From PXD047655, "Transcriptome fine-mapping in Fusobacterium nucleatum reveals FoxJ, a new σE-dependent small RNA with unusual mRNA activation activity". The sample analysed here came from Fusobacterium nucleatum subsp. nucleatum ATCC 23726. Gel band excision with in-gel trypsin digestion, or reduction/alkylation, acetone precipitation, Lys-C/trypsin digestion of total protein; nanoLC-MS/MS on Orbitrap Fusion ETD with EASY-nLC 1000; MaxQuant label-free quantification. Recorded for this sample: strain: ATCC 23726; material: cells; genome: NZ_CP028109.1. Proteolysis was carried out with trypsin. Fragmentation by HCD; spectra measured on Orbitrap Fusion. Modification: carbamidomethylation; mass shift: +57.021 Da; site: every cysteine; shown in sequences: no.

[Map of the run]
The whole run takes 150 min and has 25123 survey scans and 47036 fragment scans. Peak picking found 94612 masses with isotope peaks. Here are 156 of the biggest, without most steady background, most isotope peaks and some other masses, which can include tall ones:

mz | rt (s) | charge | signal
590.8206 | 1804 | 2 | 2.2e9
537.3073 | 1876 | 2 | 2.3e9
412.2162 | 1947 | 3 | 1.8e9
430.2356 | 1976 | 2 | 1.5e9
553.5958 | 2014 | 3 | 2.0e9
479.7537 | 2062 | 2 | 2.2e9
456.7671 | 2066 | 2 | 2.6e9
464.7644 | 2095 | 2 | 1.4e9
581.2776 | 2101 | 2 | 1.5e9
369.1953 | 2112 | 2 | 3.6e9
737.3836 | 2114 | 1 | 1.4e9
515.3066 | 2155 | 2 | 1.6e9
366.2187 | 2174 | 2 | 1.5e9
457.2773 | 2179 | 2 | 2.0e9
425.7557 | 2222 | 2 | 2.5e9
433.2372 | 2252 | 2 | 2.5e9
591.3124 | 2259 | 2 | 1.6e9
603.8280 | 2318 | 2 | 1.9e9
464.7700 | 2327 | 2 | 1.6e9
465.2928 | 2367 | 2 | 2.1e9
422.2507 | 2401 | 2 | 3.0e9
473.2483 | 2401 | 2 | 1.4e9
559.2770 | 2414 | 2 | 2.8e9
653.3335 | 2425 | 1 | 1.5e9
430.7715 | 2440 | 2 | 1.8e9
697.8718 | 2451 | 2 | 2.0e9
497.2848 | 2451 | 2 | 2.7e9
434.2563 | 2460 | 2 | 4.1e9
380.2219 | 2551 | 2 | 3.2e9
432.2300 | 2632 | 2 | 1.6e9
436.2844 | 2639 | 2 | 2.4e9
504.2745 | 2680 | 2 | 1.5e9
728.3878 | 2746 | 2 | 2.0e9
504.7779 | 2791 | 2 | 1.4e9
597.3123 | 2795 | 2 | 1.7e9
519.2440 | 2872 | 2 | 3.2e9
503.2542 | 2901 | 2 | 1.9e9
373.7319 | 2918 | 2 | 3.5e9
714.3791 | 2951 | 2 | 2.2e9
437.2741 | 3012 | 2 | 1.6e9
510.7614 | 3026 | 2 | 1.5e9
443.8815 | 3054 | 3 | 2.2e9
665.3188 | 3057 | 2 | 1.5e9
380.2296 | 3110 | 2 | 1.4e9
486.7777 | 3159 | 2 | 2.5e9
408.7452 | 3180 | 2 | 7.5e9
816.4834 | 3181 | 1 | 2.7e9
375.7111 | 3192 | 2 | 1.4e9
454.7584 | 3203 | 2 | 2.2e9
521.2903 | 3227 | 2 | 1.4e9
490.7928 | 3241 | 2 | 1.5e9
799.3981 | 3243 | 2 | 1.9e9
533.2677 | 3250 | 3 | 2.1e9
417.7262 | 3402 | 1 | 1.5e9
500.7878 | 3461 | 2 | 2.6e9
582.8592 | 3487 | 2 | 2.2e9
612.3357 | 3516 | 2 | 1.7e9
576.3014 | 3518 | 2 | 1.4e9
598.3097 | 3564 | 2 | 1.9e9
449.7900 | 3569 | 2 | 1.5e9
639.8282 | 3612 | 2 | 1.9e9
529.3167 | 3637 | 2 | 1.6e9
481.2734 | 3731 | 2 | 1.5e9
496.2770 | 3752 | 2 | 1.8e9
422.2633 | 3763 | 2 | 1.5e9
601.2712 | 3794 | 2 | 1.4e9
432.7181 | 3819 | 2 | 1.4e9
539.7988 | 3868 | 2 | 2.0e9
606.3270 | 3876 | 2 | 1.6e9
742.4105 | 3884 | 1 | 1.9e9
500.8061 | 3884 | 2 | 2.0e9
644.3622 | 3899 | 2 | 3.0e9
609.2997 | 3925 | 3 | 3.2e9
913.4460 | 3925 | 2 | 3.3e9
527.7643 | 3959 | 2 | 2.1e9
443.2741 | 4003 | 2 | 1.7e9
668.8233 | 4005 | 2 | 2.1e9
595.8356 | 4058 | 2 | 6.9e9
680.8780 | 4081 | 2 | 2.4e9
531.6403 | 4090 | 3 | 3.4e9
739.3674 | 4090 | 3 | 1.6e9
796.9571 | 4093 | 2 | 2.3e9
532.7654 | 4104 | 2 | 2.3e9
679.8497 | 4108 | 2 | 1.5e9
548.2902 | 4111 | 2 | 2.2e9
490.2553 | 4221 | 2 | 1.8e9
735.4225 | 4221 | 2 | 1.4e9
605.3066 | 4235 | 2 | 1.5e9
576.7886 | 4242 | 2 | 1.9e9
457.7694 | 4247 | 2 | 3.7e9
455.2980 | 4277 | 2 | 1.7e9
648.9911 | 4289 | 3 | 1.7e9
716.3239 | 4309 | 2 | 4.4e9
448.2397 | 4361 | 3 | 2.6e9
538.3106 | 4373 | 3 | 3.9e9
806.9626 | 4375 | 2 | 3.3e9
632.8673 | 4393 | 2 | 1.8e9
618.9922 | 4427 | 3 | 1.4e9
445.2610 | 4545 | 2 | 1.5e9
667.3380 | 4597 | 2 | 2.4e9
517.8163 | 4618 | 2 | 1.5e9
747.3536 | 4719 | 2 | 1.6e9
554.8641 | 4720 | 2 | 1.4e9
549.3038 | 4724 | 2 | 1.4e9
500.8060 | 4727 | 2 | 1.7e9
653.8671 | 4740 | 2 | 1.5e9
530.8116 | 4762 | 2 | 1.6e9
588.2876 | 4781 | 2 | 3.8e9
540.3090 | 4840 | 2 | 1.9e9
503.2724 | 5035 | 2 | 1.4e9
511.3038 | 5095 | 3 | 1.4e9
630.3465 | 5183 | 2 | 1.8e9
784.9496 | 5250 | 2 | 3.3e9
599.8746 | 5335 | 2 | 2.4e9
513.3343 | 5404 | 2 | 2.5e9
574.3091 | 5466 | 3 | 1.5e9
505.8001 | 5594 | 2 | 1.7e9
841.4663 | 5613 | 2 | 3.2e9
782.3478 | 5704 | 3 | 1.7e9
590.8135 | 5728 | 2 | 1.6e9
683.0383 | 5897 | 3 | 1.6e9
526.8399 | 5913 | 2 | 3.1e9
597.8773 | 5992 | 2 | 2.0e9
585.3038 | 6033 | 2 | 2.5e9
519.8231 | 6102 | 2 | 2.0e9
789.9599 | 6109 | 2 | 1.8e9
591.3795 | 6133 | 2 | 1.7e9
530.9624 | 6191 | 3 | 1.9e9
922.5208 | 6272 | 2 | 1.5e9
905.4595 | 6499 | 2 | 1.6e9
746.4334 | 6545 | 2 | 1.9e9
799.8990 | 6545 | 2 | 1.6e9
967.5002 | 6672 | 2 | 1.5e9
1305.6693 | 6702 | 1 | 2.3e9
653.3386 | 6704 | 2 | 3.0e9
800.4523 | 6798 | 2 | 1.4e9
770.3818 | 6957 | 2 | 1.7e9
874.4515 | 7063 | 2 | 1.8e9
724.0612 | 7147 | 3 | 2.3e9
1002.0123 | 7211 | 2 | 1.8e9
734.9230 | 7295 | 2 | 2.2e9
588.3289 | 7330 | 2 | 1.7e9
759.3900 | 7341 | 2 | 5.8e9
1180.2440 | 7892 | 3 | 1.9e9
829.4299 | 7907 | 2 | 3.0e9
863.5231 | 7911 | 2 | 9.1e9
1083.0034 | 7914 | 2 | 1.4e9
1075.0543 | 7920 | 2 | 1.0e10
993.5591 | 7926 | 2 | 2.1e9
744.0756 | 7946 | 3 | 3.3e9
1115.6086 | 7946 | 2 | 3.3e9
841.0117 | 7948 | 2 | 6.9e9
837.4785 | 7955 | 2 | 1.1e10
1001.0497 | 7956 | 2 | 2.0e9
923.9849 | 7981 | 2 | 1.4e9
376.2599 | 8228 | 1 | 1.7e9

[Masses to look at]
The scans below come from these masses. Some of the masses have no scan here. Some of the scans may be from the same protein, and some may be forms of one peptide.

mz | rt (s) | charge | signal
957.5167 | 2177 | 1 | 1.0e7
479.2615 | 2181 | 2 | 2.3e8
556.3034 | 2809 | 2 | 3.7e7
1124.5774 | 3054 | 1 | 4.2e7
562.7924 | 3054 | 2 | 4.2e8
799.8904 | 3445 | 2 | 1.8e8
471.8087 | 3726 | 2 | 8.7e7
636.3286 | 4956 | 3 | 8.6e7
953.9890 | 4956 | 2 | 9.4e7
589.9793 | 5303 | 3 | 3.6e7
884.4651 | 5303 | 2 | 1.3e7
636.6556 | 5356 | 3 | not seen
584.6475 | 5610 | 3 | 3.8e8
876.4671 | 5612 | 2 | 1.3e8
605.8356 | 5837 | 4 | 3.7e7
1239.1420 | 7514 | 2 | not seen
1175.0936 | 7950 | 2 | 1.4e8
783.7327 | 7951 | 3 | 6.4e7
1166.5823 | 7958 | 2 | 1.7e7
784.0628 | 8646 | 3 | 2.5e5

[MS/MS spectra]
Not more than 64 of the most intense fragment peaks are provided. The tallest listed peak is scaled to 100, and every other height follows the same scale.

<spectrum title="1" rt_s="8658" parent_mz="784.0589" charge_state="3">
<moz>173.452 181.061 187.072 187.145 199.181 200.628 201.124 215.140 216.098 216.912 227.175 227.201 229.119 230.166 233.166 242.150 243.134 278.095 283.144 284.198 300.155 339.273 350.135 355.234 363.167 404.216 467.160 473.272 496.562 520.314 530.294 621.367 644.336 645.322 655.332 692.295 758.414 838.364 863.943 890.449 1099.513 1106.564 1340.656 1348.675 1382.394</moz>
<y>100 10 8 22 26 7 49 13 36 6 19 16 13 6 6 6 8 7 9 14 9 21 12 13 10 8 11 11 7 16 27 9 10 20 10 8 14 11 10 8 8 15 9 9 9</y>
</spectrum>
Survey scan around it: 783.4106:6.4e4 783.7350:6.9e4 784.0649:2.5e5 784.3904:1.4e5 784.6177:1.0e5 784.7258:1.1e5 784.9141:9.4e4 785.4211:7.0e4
What each peak is: 473.272 = y4, 530.294 = y5 +G, 645.322 = y6 +N[Deamidated], 758.414 = y7 +I, 1348.675 = y13, 229.119 = b2 +DI, 655.332 = b6-H2O, 1340.656 = b13-H2O, 201.124 = a2, 300.155 = internal LEG
Top hit: DIETTISEILEGGAYIN[Deamidated]GPQTK (highly likely)

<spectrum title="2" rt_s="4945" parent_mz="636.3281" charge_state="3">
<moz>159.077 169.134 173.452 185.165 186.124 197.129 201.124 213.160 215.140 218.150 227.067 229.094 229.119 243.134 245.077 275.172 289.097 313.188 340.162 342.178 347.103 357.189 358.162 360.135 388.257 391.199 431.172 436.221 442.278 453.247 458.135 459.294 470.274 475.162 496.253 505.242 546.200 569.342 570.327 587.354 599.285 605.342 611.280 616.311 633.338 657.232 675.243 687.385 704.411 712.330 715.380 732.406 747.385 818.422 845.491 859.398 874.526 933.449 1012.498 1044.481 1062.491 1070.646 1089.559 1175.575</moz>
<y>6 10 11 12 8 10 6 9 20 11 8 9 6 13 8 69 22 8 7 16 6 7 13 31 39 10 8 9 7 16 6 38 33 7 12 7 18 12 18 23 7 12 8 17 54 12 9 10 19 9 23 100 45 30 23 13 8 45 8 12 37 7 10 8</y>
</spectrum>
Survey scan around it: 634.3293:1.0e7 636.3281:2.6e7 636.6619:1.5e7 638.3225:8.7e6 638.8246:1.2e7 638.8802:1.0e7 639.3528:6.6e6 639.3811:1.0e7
What each peak is: 218.150 = y2 +AK, 275.172 = y3 +G, 388.257 = y4 +I, 459.294 = y5 +A, 587.354 = y6 +Q, 747.385 = y7 +C, 818.422 = y8 +A, 933.449 = y9 +D, 1062.491 = y10 +E, 1175.575 = y11 +I, 357.189 = b3 +KNN, 470.274 = b4 +L, 633.338 = b5 +Y, 732.406 = b6 +V, 845.491 = b7 +I, 1089.559 = b9 +ED, 201.124 = y2-NH3, 570.327 = y6-NH3, 1044.481 = y10-H2O, 340.162 = b3-NH3, 453.247 = b4-NH3, 616.311 = b5-NH3, 715.380 = b6-NH3, 442.278 = a4, 605.342 = a5, 704.411 = a6, 185.165 = internal VI-CO, 213.160 = internal VI, 215.140 = internal IE-CO, 227.067 = internal ED-H2O, 229.094 = internal NN, 243.134 = internal IE, 245.077 = internal ED, 289.097 = internal CQ, 313.188 = internal QAI, 342.178 = internal NNL, 347.103 = internal DAC, 358.162 = internal IED, 360.135 = internal ACQ, 391.199 = internal NLY, 431.172 = internal ACQA, 475.162 = internal DACQ, 505.242 = internal NNLY
Top hit: KNNLYVIEDACQAIGAK (almost certain)

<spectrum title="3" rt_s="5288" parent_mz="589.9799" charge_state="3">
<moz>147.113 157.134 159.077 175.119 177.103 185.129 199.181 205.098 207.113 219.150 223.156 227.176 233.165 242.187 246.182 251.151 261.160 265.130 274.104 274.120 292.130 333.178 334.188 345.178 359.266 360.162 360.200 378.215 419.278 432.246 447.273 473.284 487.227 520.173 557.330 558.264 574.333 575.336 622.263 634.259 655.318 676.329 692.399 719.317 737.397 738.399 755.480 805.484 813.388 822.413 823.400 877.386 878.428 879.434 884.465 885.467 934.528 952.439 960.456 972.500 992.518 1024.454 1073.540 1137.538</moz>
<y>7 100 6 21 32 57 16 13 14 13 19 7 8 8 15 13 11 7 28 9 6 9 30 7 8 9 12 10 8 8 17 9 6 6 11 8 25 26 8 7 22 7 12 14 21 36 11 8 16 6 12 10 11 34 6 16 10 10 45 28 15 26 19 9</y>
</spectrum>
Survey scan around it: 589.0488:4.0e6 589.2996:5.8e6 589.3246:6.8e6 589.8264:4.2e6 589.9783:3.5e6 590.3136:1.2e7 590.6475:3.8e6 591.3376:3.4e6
What each peak is: 175.119 = y1 +R, 622.263 = y5, 719.317 = y6 +P, 360.162 = y6++, 877.386 = y8 +GT, 1024.454 = y9 +F, 1137.538 = y10 +I, 185.129 = b2 +AI, 487.227 = y4-CH4SO, 558.264 = y5-CH4SO, 655.318 = y6-CH4SO, 813.388 = y8-CH4SO, 960.456 = y9-CH4SO, 1073.540 = y10-CH4SO, 157.134 = a2, 884.465 = precursor++, 334.188 = internal PVH, 447.273 = internal IPVH
Top hit: AIIPVHIFGTPANM[Oxidation]DR (highly likely)

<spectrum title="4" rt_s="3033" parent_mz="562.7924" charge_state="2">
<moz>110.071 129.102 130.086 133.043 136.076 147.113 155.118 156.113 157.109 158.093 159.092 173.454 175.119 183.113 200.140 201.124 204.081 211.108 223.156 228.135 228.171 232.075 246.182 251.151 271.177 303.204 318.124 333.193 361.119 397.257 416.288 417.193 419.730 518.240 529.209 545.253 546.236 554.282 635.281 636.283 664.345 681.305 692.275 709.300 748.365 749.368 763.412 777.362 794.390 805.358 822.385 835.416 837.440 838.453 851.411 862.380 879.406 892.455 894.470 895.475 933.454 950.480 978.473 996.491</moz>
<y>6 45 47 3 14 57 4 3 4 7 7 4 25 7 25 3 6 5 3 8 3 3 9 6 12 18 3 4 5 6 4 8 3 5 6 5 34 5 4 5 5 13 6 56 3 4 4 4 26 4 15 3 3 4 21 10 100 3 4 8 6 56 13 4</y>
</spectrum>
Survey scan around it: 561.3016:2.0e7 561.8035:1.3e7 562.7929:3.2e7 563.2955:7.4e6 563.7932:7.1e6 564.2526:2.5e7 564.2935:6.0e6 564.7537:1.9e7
What each peak is: 147.113 = y1 +K, 246.182 = y2 +V, 303.204 = y3 +G, 416.288 = y4 +L, 837.440 = y7 +EEY, 417.193 = b3 +RME, 546.236 = b4 +E, 709.300 = b5 +Y, 822.385 = b6 +L, 879.406 = b7 +G, 978.473 = b8 +V, 129.102 = y1-H2O, 130.086 = y1-NH3, 228.171 = y2-H2O, 529.209 = b4-NH3, 692.275 = b5-NH3, 805.358 = b6-NH3, 862.380 = b7-NH3, 518.240 = a4, 681.305 = a5, 794.390 = a6, 851.411 = a7, 950.480 = a8, 554.282 = precursor-NH3++, 136.076 = immonium Y
Top hit: RMEEYLGVK (almost certain)

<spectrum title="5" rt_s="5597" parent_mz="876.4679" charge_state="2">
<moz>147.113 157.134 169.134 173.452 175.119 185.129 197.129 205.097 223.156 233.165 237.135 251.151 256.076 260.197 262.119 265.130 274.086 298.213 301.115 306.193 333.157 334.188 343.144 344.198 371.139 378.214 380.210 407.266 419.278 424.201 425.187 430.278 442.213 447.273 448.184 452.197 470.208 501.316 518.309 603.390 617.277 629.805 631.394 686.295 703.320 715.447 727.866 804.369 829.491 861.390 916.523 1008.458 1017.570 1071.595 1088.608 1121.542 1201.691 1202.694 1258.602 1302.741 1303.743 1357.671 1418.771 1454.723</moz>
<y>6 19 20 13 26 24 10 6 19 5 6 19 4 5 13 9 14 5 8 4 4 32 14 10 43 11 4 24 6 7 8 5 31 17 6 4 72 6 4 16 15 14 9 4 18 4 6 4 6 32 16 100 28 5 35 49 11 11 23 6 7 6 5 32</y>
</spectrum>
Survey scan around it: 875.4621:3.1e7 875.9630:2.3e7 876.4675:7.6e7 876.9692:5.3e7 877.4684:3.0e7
Relative to scan 3, the neutral mass is about 16.00 Da lighter. The peaks in common include scan 3's b2 and y1. Moved by the same mass: that scan's y6 to 703.320, y8 to 861.390, y9 to 1008.458, y10 to 1121.542.
What each peak is: 175.119 = y1 +R, 703.320 = y6, 804.369 = y7 +T, 861.390 = y8 +G, 1008.458 = y9 +F, 1121.542 = y10 +I, 1258.602 = y11 +H, 629.805 = y11++, 1357.671 = y12 +V, 1454.723 = y13 +P, 727.866 = y13++, 185.129 = b2 +AI, 298.213 = b3 +I, 631.394 = b6 +PVH, 686.295 = y6-NH3, 157.134 = a2, 334.188 = internal PVH, 447.273 = internal IPVH
Top hit: AIIPVHIFGTPANMDR (almost certain)

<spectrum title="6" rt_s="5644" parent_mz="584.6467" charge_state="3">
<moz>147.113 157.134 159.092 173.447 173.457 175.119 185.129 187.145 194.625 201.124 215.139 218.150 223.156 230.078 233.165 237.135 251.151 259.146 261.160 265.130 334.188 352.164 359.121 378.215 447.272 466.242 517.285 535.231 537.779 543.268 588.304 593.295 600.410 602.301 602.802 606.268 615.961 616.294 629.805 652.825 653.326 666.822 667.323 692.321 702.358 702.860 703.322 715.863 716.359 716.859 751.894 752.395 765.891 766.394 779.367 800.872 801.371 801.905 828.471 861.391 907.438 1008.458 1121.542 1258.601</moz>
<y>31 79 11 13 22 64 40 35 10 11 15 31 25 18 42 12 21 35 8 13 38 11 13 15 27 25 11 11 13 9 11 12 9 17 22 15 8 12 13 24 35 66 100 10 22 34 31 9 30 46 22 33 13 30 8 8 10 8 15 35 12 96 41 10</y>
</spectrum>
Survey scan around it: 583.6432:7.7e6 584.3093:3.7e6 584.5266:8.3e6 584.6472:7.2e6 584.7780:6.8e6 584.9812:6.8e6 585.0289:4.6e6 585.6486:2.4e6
Same neutral mass as scan 5, in a different charge state. The peaks in common include that scan's b2, y1, y6, y8, y9, y10, y11 and y11++.
What each peak is: 175.119 = y1 +R, 535.231 = y4 +NMD, 606.268 = y5 +A, 703.322 = y6 +P, 352.164 = y6++, 861.391 = y8 +GT, 1008.458 = y9 +F, 1121.542 = y10 +I, 1258.601 = y11 +H, 629.805 = y11++, 185.129 = b2 +AI, 157.134 = a2, 334.188 = internal PVH, 447.272 = internal IPVH
Top hit: AIIPVHIFGTPANMDR (almost certain)

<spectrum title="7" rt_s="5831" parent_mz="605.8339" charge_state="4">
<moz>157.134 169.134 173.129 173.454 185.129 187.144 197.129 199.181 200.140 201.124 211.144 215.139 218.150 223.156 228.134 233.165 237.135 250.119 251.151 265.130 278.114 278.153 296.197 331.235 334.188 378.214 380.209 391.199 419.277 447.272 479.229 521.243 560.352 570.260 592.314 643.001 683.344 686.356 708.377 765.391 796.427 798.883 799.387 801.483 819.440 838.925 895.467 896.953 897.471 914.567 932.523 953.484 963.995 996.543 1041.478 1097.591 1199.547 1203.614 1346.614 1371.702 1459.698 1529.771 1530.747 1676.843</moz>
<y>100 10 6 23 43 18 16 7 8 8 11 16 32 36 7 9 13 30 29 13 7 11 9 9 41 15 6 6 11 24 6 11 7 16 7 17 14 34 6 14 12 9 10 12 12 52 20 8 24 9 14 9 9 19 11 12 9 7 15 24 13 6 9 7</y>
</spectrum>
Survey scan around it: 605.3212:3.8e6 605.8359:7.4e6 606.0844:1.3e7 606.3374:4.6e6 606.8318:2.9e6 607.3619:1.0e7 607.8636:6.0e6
Compared with scan 5, the neutral mass is about 668.39 Da heavier. Recurring here: scan 5's b2. Shifted by that mass, divided by the ion's charge: scan 5's y6 to 1371.702 (y12 here), y8 to 1529.771 (y14 here), y9 to 1676.843 (y15 here), y11++ to 963.995 (y17++ here).
What each peak is: 218.150 = y2 +AK, 331.235 = y3 +I, 1203.614 = y10, 1371.702 = y12 +PA, 686.356 = y12++, 1529.771 = y14 +GT, 765.391 = y14++, 1676.843 = y15 +F, 838.925 = y15++, 895.467 = y16++ +I, 963.995 = y17++ +H, 643.001 = y17+++, 708.377 = y19+++ +PV, 185.129 = b2 +AI, 200.140 = y2-H2O, 201.124 = y2-NH3, 157.134 = a2, 334.188 = internal PVH, 447.272 = internal IPVH
Top hit: AIIPVHIFGTPANMDRINEIAK (highly likely)
Further peaks fit a co-eluting peptide: ITVTLIYEMK, charge 2, m/z 605.84; its peaks: 215.139 = b2, 278.153 = y2, 570.260 = y4, 683.344 = y5, 796.427 = y6, 897.471 = y7, 996.543 = y8, 1097.591 = y9

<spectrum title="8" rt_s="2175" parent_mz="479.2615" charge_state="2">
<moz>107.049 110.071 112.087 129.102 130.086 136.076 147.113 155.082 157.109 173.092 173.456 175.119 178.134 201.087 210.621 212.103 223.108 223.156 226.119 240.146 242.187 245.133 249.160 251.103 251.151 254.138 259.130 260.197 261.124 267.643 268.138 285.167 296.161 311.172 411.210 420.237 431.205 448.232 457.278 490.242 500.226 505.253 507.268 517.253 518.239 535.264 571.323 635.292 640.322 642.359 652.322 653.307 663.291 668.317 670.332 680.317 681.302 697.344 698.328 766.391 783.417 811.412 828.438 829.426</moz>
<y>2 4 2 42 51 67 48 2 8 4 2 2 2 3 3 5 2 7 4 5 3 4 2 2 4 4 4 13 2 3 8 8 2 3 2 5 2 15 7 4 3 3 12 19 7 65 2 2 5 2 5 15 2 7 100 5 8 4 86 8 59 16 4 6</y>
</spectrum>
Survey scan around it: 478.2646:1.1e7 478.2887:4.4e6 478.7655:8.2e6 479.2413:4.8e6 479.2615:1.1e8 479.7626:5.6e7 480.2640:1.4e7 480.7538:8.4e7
What each peak is: 147.113 = y1 +K, 260.197 = y2 +L, 285.167 = b2 +RQ, 448.232 = b3 +Y, 535.264 = b4 +S, 268.138 = b4++, 698.328 = b5 +Y, 811.412 = b6 +L, 129.102 = y1-H2O, 130.086 = y1-NH3, 242.187 = y2-H2O, 431.205 = b3-NH3, 517.253 = b4-H2O, 518.239 = b4-NH3, 259.130 = b4-H2O++, 680.317 = b5-H2O, 681.302 = b5-NH3, 420.237 = a3, 507.268 = a4, 670.332 = a5, 783.417 = a6, 223.108 = internal YS-CO, 251.103 = internal YS, 112.087 = immonium R-NH3, 136.076 = immonium Y
Top hit: RQYSYLK (almost certain)

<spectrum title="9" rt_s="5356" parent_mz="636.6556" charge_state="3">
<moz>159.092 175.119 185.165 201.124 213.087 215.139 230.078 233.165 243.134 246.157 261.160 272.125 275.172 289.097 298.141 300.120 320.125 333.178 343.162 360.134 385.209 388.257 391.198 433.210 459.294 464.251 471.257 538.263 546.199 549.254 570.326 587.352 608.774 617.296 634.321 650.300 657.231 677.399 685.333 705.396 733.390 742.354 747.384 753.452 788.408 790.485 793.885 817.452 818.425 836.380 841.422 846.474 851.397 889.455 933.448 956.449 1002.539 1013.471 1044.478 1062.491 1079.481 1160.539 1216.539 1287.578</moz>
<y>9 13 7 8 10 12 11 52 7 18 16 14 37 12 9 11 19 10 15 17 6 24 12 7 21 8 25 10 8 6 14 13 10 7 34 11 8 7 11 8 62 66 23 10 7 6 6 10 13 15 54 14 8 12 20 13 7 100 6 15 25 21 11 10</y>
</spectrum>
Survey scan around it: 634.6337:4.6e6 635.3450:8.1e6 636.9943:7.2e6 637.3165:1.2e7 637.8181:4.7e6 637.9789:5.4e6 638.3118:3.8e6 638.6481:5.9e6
Against scan 2, the neutral mass is about 0.98 Da heavier. Recurring here: scan 2's y3, y4, y5, y6, y7, y8, y9 and y10. Shifted by that mass: scan 2's b4 to 471.257, b5 to 634.321, b6 to 733.390, b7 to 846.474.
What each peak is: 275.172 = y3 +GAK, 388.257 = y4 +I, 459.294 = y5 +A, 587.352 = y6 +Q, 747.384 = y7 +C, 818.425 = y8 +A, 933.448 = y9 +D, 1062.491 = y10 +E, 471.257 = b4, 634.321 = b5 +Y, 733.390 = b6 +V, 846.474 = b7 +I, 201.124 = y2-NH3, 570.326 = y6-NH3, 1044.478 = y10-H2O, 617.296 = b5-NH3, 705.396 = a6, 343.162 = internal N[Deamidated]NL, 360.134 = internal ACQ, 391.198 = internal NLY
Top hit: KN[Deamidated]NLYVIEDACQAIGAK (about even); KNN[Deamidated]LYVIEDACQAIGAK (about even)

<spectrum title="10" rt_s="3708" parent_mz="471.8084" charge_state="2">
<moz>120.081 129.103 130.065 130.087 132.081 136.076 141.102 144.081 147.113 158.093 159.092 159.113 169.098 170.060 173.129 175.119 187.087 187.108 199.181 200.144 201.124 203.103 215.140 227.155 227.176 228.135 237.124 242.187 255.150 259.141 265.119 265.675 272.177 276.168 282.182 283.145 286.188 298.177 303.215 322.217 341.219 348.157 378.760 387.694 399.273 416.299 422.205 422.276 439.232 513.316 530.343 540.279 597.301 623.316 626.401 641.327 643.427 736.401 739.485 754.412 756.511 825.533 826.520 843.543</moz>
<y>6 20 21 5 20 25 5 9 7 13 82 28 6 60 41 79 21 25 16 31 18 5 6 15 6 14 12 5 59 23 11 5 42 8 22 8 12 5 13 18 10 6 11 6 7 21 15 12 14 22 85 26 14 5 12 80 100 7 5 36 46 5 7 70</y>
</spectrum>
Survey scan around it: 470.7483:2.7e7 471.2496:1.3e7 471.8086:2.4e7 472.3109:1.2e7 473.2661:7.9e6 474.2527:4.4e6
What each peak is: 175.119 = y1 +R, 303.215 = y2 +K, 416.299 = y3 +L, 530.343 = y4 +N, 265.675 = y4++, 643.427 = y5 +L, 322.217 = y5++, 756.511 = y6 +L, 378.760 = y6++, 843.543 = y7 +S, 422.276 = y7++, 187.108 = b2 +VS, 158.093 = y1-NH3, 286.188 = y2-NH3, 399.273 = y3-NH3, 513.316 = y4-NH3, 626.401 = y5-NH3, 739.485 = y6-NH3, 825.533 = y7-H2O, 826.520 = y7-NH3, 169.098 = b2-H2O, 282.182 = b3-H2O, 159.113 = a2, 173.129 = internal SL-CO, 199.181 = internal LL-CO, 201.124 = internal SL, 227.176 = internal LL, 228.135 = internal LN, 242.187 = internal LK, 341.219 = internal LLN
Top hit: VSLLNLKR (almost certain)

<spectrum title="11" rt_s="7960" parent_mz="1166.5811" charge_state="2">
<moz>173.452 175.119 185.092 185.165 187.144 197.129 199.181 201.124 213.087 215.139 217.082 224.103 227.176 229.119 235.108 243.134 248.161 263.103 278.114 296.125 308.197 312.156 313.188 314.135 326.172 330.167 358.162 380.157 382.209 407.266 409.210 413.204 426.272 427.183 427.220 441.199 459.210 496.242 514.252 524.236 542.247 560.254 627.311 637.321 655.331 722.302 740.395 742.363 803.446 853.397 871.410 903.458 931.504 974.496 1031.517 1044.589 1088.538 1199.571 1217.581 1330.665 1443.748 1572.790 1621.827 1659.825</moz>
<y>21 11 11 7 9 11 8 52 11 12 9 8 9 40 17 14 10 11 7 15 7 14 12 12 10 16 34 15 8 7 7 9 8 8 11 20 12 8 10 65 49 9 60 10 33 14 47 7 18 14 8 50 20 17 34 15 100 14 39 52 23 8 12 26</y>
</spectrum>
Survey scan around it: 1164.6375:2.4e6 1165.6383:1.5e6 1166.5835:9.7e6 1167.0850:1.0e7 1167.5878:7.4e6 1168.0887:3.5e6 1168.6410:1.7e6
What each peak is: 248.161 = y2 +TK, 627.311 = y6, 740.395 = y7 +I, 903.458 = y8 +Y, 974.496 = y9 +A, 1031.517 = y10 +G, 1088.538 = y11 +G, 1217.581 = y12 +E, 1330.665 = y13 +L, 1443.748 = y14 +I, 1572.790 = y15 +E, 1659.825 = y16 +S, 229.119 = b2 +DI, 358.162 = b3 +E, 459.210 = b4 +T, 560.254 = b5 +T, 1199.571 = y12-H2O, 441.199 = b4-H2O, 542.247 = b5-H2O, 655.331 = b6-H2O, 742.363 = b7-H2O, 871.410 = b8-H2O, 201.124 = a2, 330.167 = a3, 187.144 = internal TI-CO, 197.129 = internal TI-H2O, 199.181 = internal IL-CO, 215.139 = internal TI, 217.082 = internal SE, 227.176 = internal IL, 235.108 = internal AY, 243.134 = internal IE, 380.157 = internal N[Ammonia-loss]GPQ
Top hit: DIETTISEILEGGAYIN[Ammonia-loss]GPQTK (less likely); DIETTISEILEGGAYINGPQ[Ammonia-loss]TK (less likely)

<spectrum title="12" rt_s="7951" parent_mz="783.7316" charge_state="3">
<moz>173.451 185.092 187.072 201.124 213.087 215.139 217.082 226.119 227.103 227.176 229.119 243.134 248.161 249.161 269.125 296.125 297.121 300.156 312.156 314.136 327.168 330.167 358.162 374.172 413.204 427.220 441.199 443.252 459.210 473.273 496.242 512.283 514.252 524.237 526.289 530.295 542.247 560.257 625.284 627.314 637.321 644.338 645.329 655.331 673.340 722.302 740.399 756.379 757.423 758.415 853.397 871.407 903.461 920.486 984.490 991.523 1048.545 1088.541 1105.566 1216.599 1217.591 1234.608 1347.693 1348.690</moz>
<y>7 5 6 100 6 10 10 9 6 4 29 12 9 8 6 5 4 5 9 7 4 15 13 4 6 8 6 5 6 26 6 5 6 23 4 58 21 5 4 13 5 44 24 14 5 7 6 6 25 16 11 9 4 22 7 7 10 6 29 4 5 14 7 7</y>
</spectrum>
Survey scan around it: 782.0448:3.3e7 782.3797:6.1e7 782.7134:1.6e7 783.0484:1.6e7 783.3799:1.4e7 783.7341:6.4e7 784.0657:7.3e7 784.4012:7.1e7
Compared with scan 1, this peptide measures about 0.98 Da lighter. Recurring here: scan 1's b2, y4 and y5. Shifted by that mass: scan 1's y6 to 644.338, y7 to 757.423, y13 to 1347.693.
What each peak is: 248.161 = y2 +TK, 473.273 = y4 +PQ, 530.295 = y5 +G, 644.338 = y6 +N, 757.423 = y7 +I, 920.486 = y8 +Y, 991.523 = y9 +A, 1048.545 = y10 +G, 1105.566 = y11 +G, 1234.608 = y12 +E, 1347.693 = y13 +L, 229.119 = b2 +DI, 358.162 = b3 +E, 459.210 = b4 +T, 560.257 = b5 +T, 673.340 = b6 +I, 512.283 = y5-H2O, 627.314 = y6-NH3, 740.399 = y7-NH3, 903.461 = y8-NH3, 1088.541 = y11-NH3, 1216.599 = y12-H2O, 1217.591 = y12-NH3, 441.199 = b4-H2O, 542.247 = b5-H2O, 655.331 = b6-H2O, 871.407 = b8-H2O, 984.490 = b9-H2O, 201.124 = a2, 330.167 = a3, 187.072 = internal EG, 215.139 = internal TI, 217.082 = internal SE, 226.119 = internal PQ, 227.176 = internal IL, 243.134 = internal IE, 269.125 = internal NGP, 300.156 = internal LEG, 327.168 = internal PQT, 443.252 = internal ISEI, 1348.690 = y13 M+1
Top hit: DIETTISEILEGGAYINGPQTK (almost certain)

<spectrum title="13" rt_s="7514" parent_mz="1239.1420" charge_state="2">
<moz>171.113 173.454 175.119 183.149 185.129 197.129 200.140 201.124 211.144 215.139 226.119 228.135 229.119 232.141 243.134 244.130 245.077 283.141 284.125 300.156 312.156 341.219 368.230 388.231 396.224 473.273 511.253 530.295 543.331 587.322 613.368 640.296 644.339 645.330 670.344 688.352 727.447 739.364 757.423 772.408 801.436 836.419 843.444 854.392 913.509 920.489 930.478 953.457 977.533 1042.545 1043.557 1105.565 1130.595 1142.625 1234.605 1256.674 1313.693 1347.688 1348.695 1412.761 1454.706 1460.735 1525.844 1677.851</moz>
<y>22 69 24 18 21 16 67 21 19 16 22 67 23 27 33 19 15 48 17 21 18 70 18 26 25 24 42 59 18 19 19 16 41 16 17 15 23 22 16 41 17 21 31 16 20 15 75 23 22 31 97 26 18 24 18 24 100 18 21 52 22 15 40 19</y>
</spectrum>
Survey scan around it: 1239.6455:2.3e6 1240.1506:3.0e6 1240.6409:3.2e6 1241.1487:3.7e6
Relative to scan 12, this peptide measures about 128.10 Da heavier. Shared peaks include scan 12's y4, y5, y6, y7, y8, y11, y12 and y13. Shifted by that mass: scan 12's b5 to 688.352 (b6 here), b6 to 801.436 (b7 here).
What each peak is: 473.273 = y4, 530.295 = y5 +G, 644.339 = y6 +N, 757.423 = y7 +I, 920.489 = y8 +Y, 1105.565 = y11 +GGA, 1234.605 = y12 +E, 1347.688 = y13 +L, 244.130 = b2 +KD, 688.352 = b6, 801.436 = b7 +I, 1130.595 = b10 +SEI, 226.119 = b2-H2O, 670.344 = b6-H2O, 1348.695 = y13 M+1
Top hit: KDIETTISEILEGGAYINGPQTK (almost certain)

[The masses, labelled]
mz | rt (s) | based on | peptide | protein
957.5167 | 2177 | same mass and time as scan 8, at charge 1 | RQYSYLK | degT
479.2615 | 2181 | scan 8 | RQYSYLK | degT
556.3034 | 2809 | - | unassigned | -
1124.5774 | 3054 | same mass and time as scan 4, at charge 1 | RMEEYLGVK | degT
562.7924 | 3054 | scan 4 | RMEEYLGVK | degT
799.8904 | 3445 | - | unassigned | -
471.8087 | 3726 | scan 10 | VSLLNLKR | degT
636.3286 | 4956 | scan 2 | KNNLYVIEDACQAIGAK | degT
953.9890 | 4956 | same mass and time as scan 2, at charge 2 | KNNLYVIEDACQAIGAK | degT
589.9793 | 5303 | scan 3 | AIIPVHIFGTPANM[Oxidation]DR | degT
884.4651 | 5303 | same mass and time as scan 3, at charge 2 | AIIPVHIFGTPANM[Oxidation]DR | degT
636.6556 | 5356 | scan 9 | KN[Deamidated]NLYVIEDACQAIGAK (site uncertain) | degT
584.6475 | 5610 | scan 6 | AIIPVHIFGTPANMDR | degT
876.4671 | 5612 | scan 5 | AIIPVHIFGTPANMDR | degT
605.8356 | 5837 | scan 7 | AIIPVHIFGTPANMDRINEIAK | degT
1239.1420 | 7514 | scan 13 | KDIETTISEILEGGAYINGPQTK | degT
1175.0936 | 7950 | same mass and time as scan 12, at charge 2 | DIETTISEILEGGAYINGPQTK | degT
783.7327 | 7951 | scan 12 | DIETTISEILEGGAYINGPQTK | degT
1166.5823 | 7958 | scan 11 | DIETTISEILEGGAYIN[Ammonia-loss]GPQTK (only a guess) | degT, if the peptide is right
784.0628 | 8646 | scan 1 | DIETTISEILEGGAYIN[Deamidated]GPQTK | degT

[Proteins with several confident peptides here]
- Scans 1, 2, 3, 4, 5, 6, 7, 8, 9, 10, 12 and 13: 8 peptides of DegT/DnrJ/EryC1/StrS aminotransferase family protein (degT, D5RFH1). These scans cover residues 10-46, 51-59 and 134-172 of its 402 residues. Scan 11 may belong here too.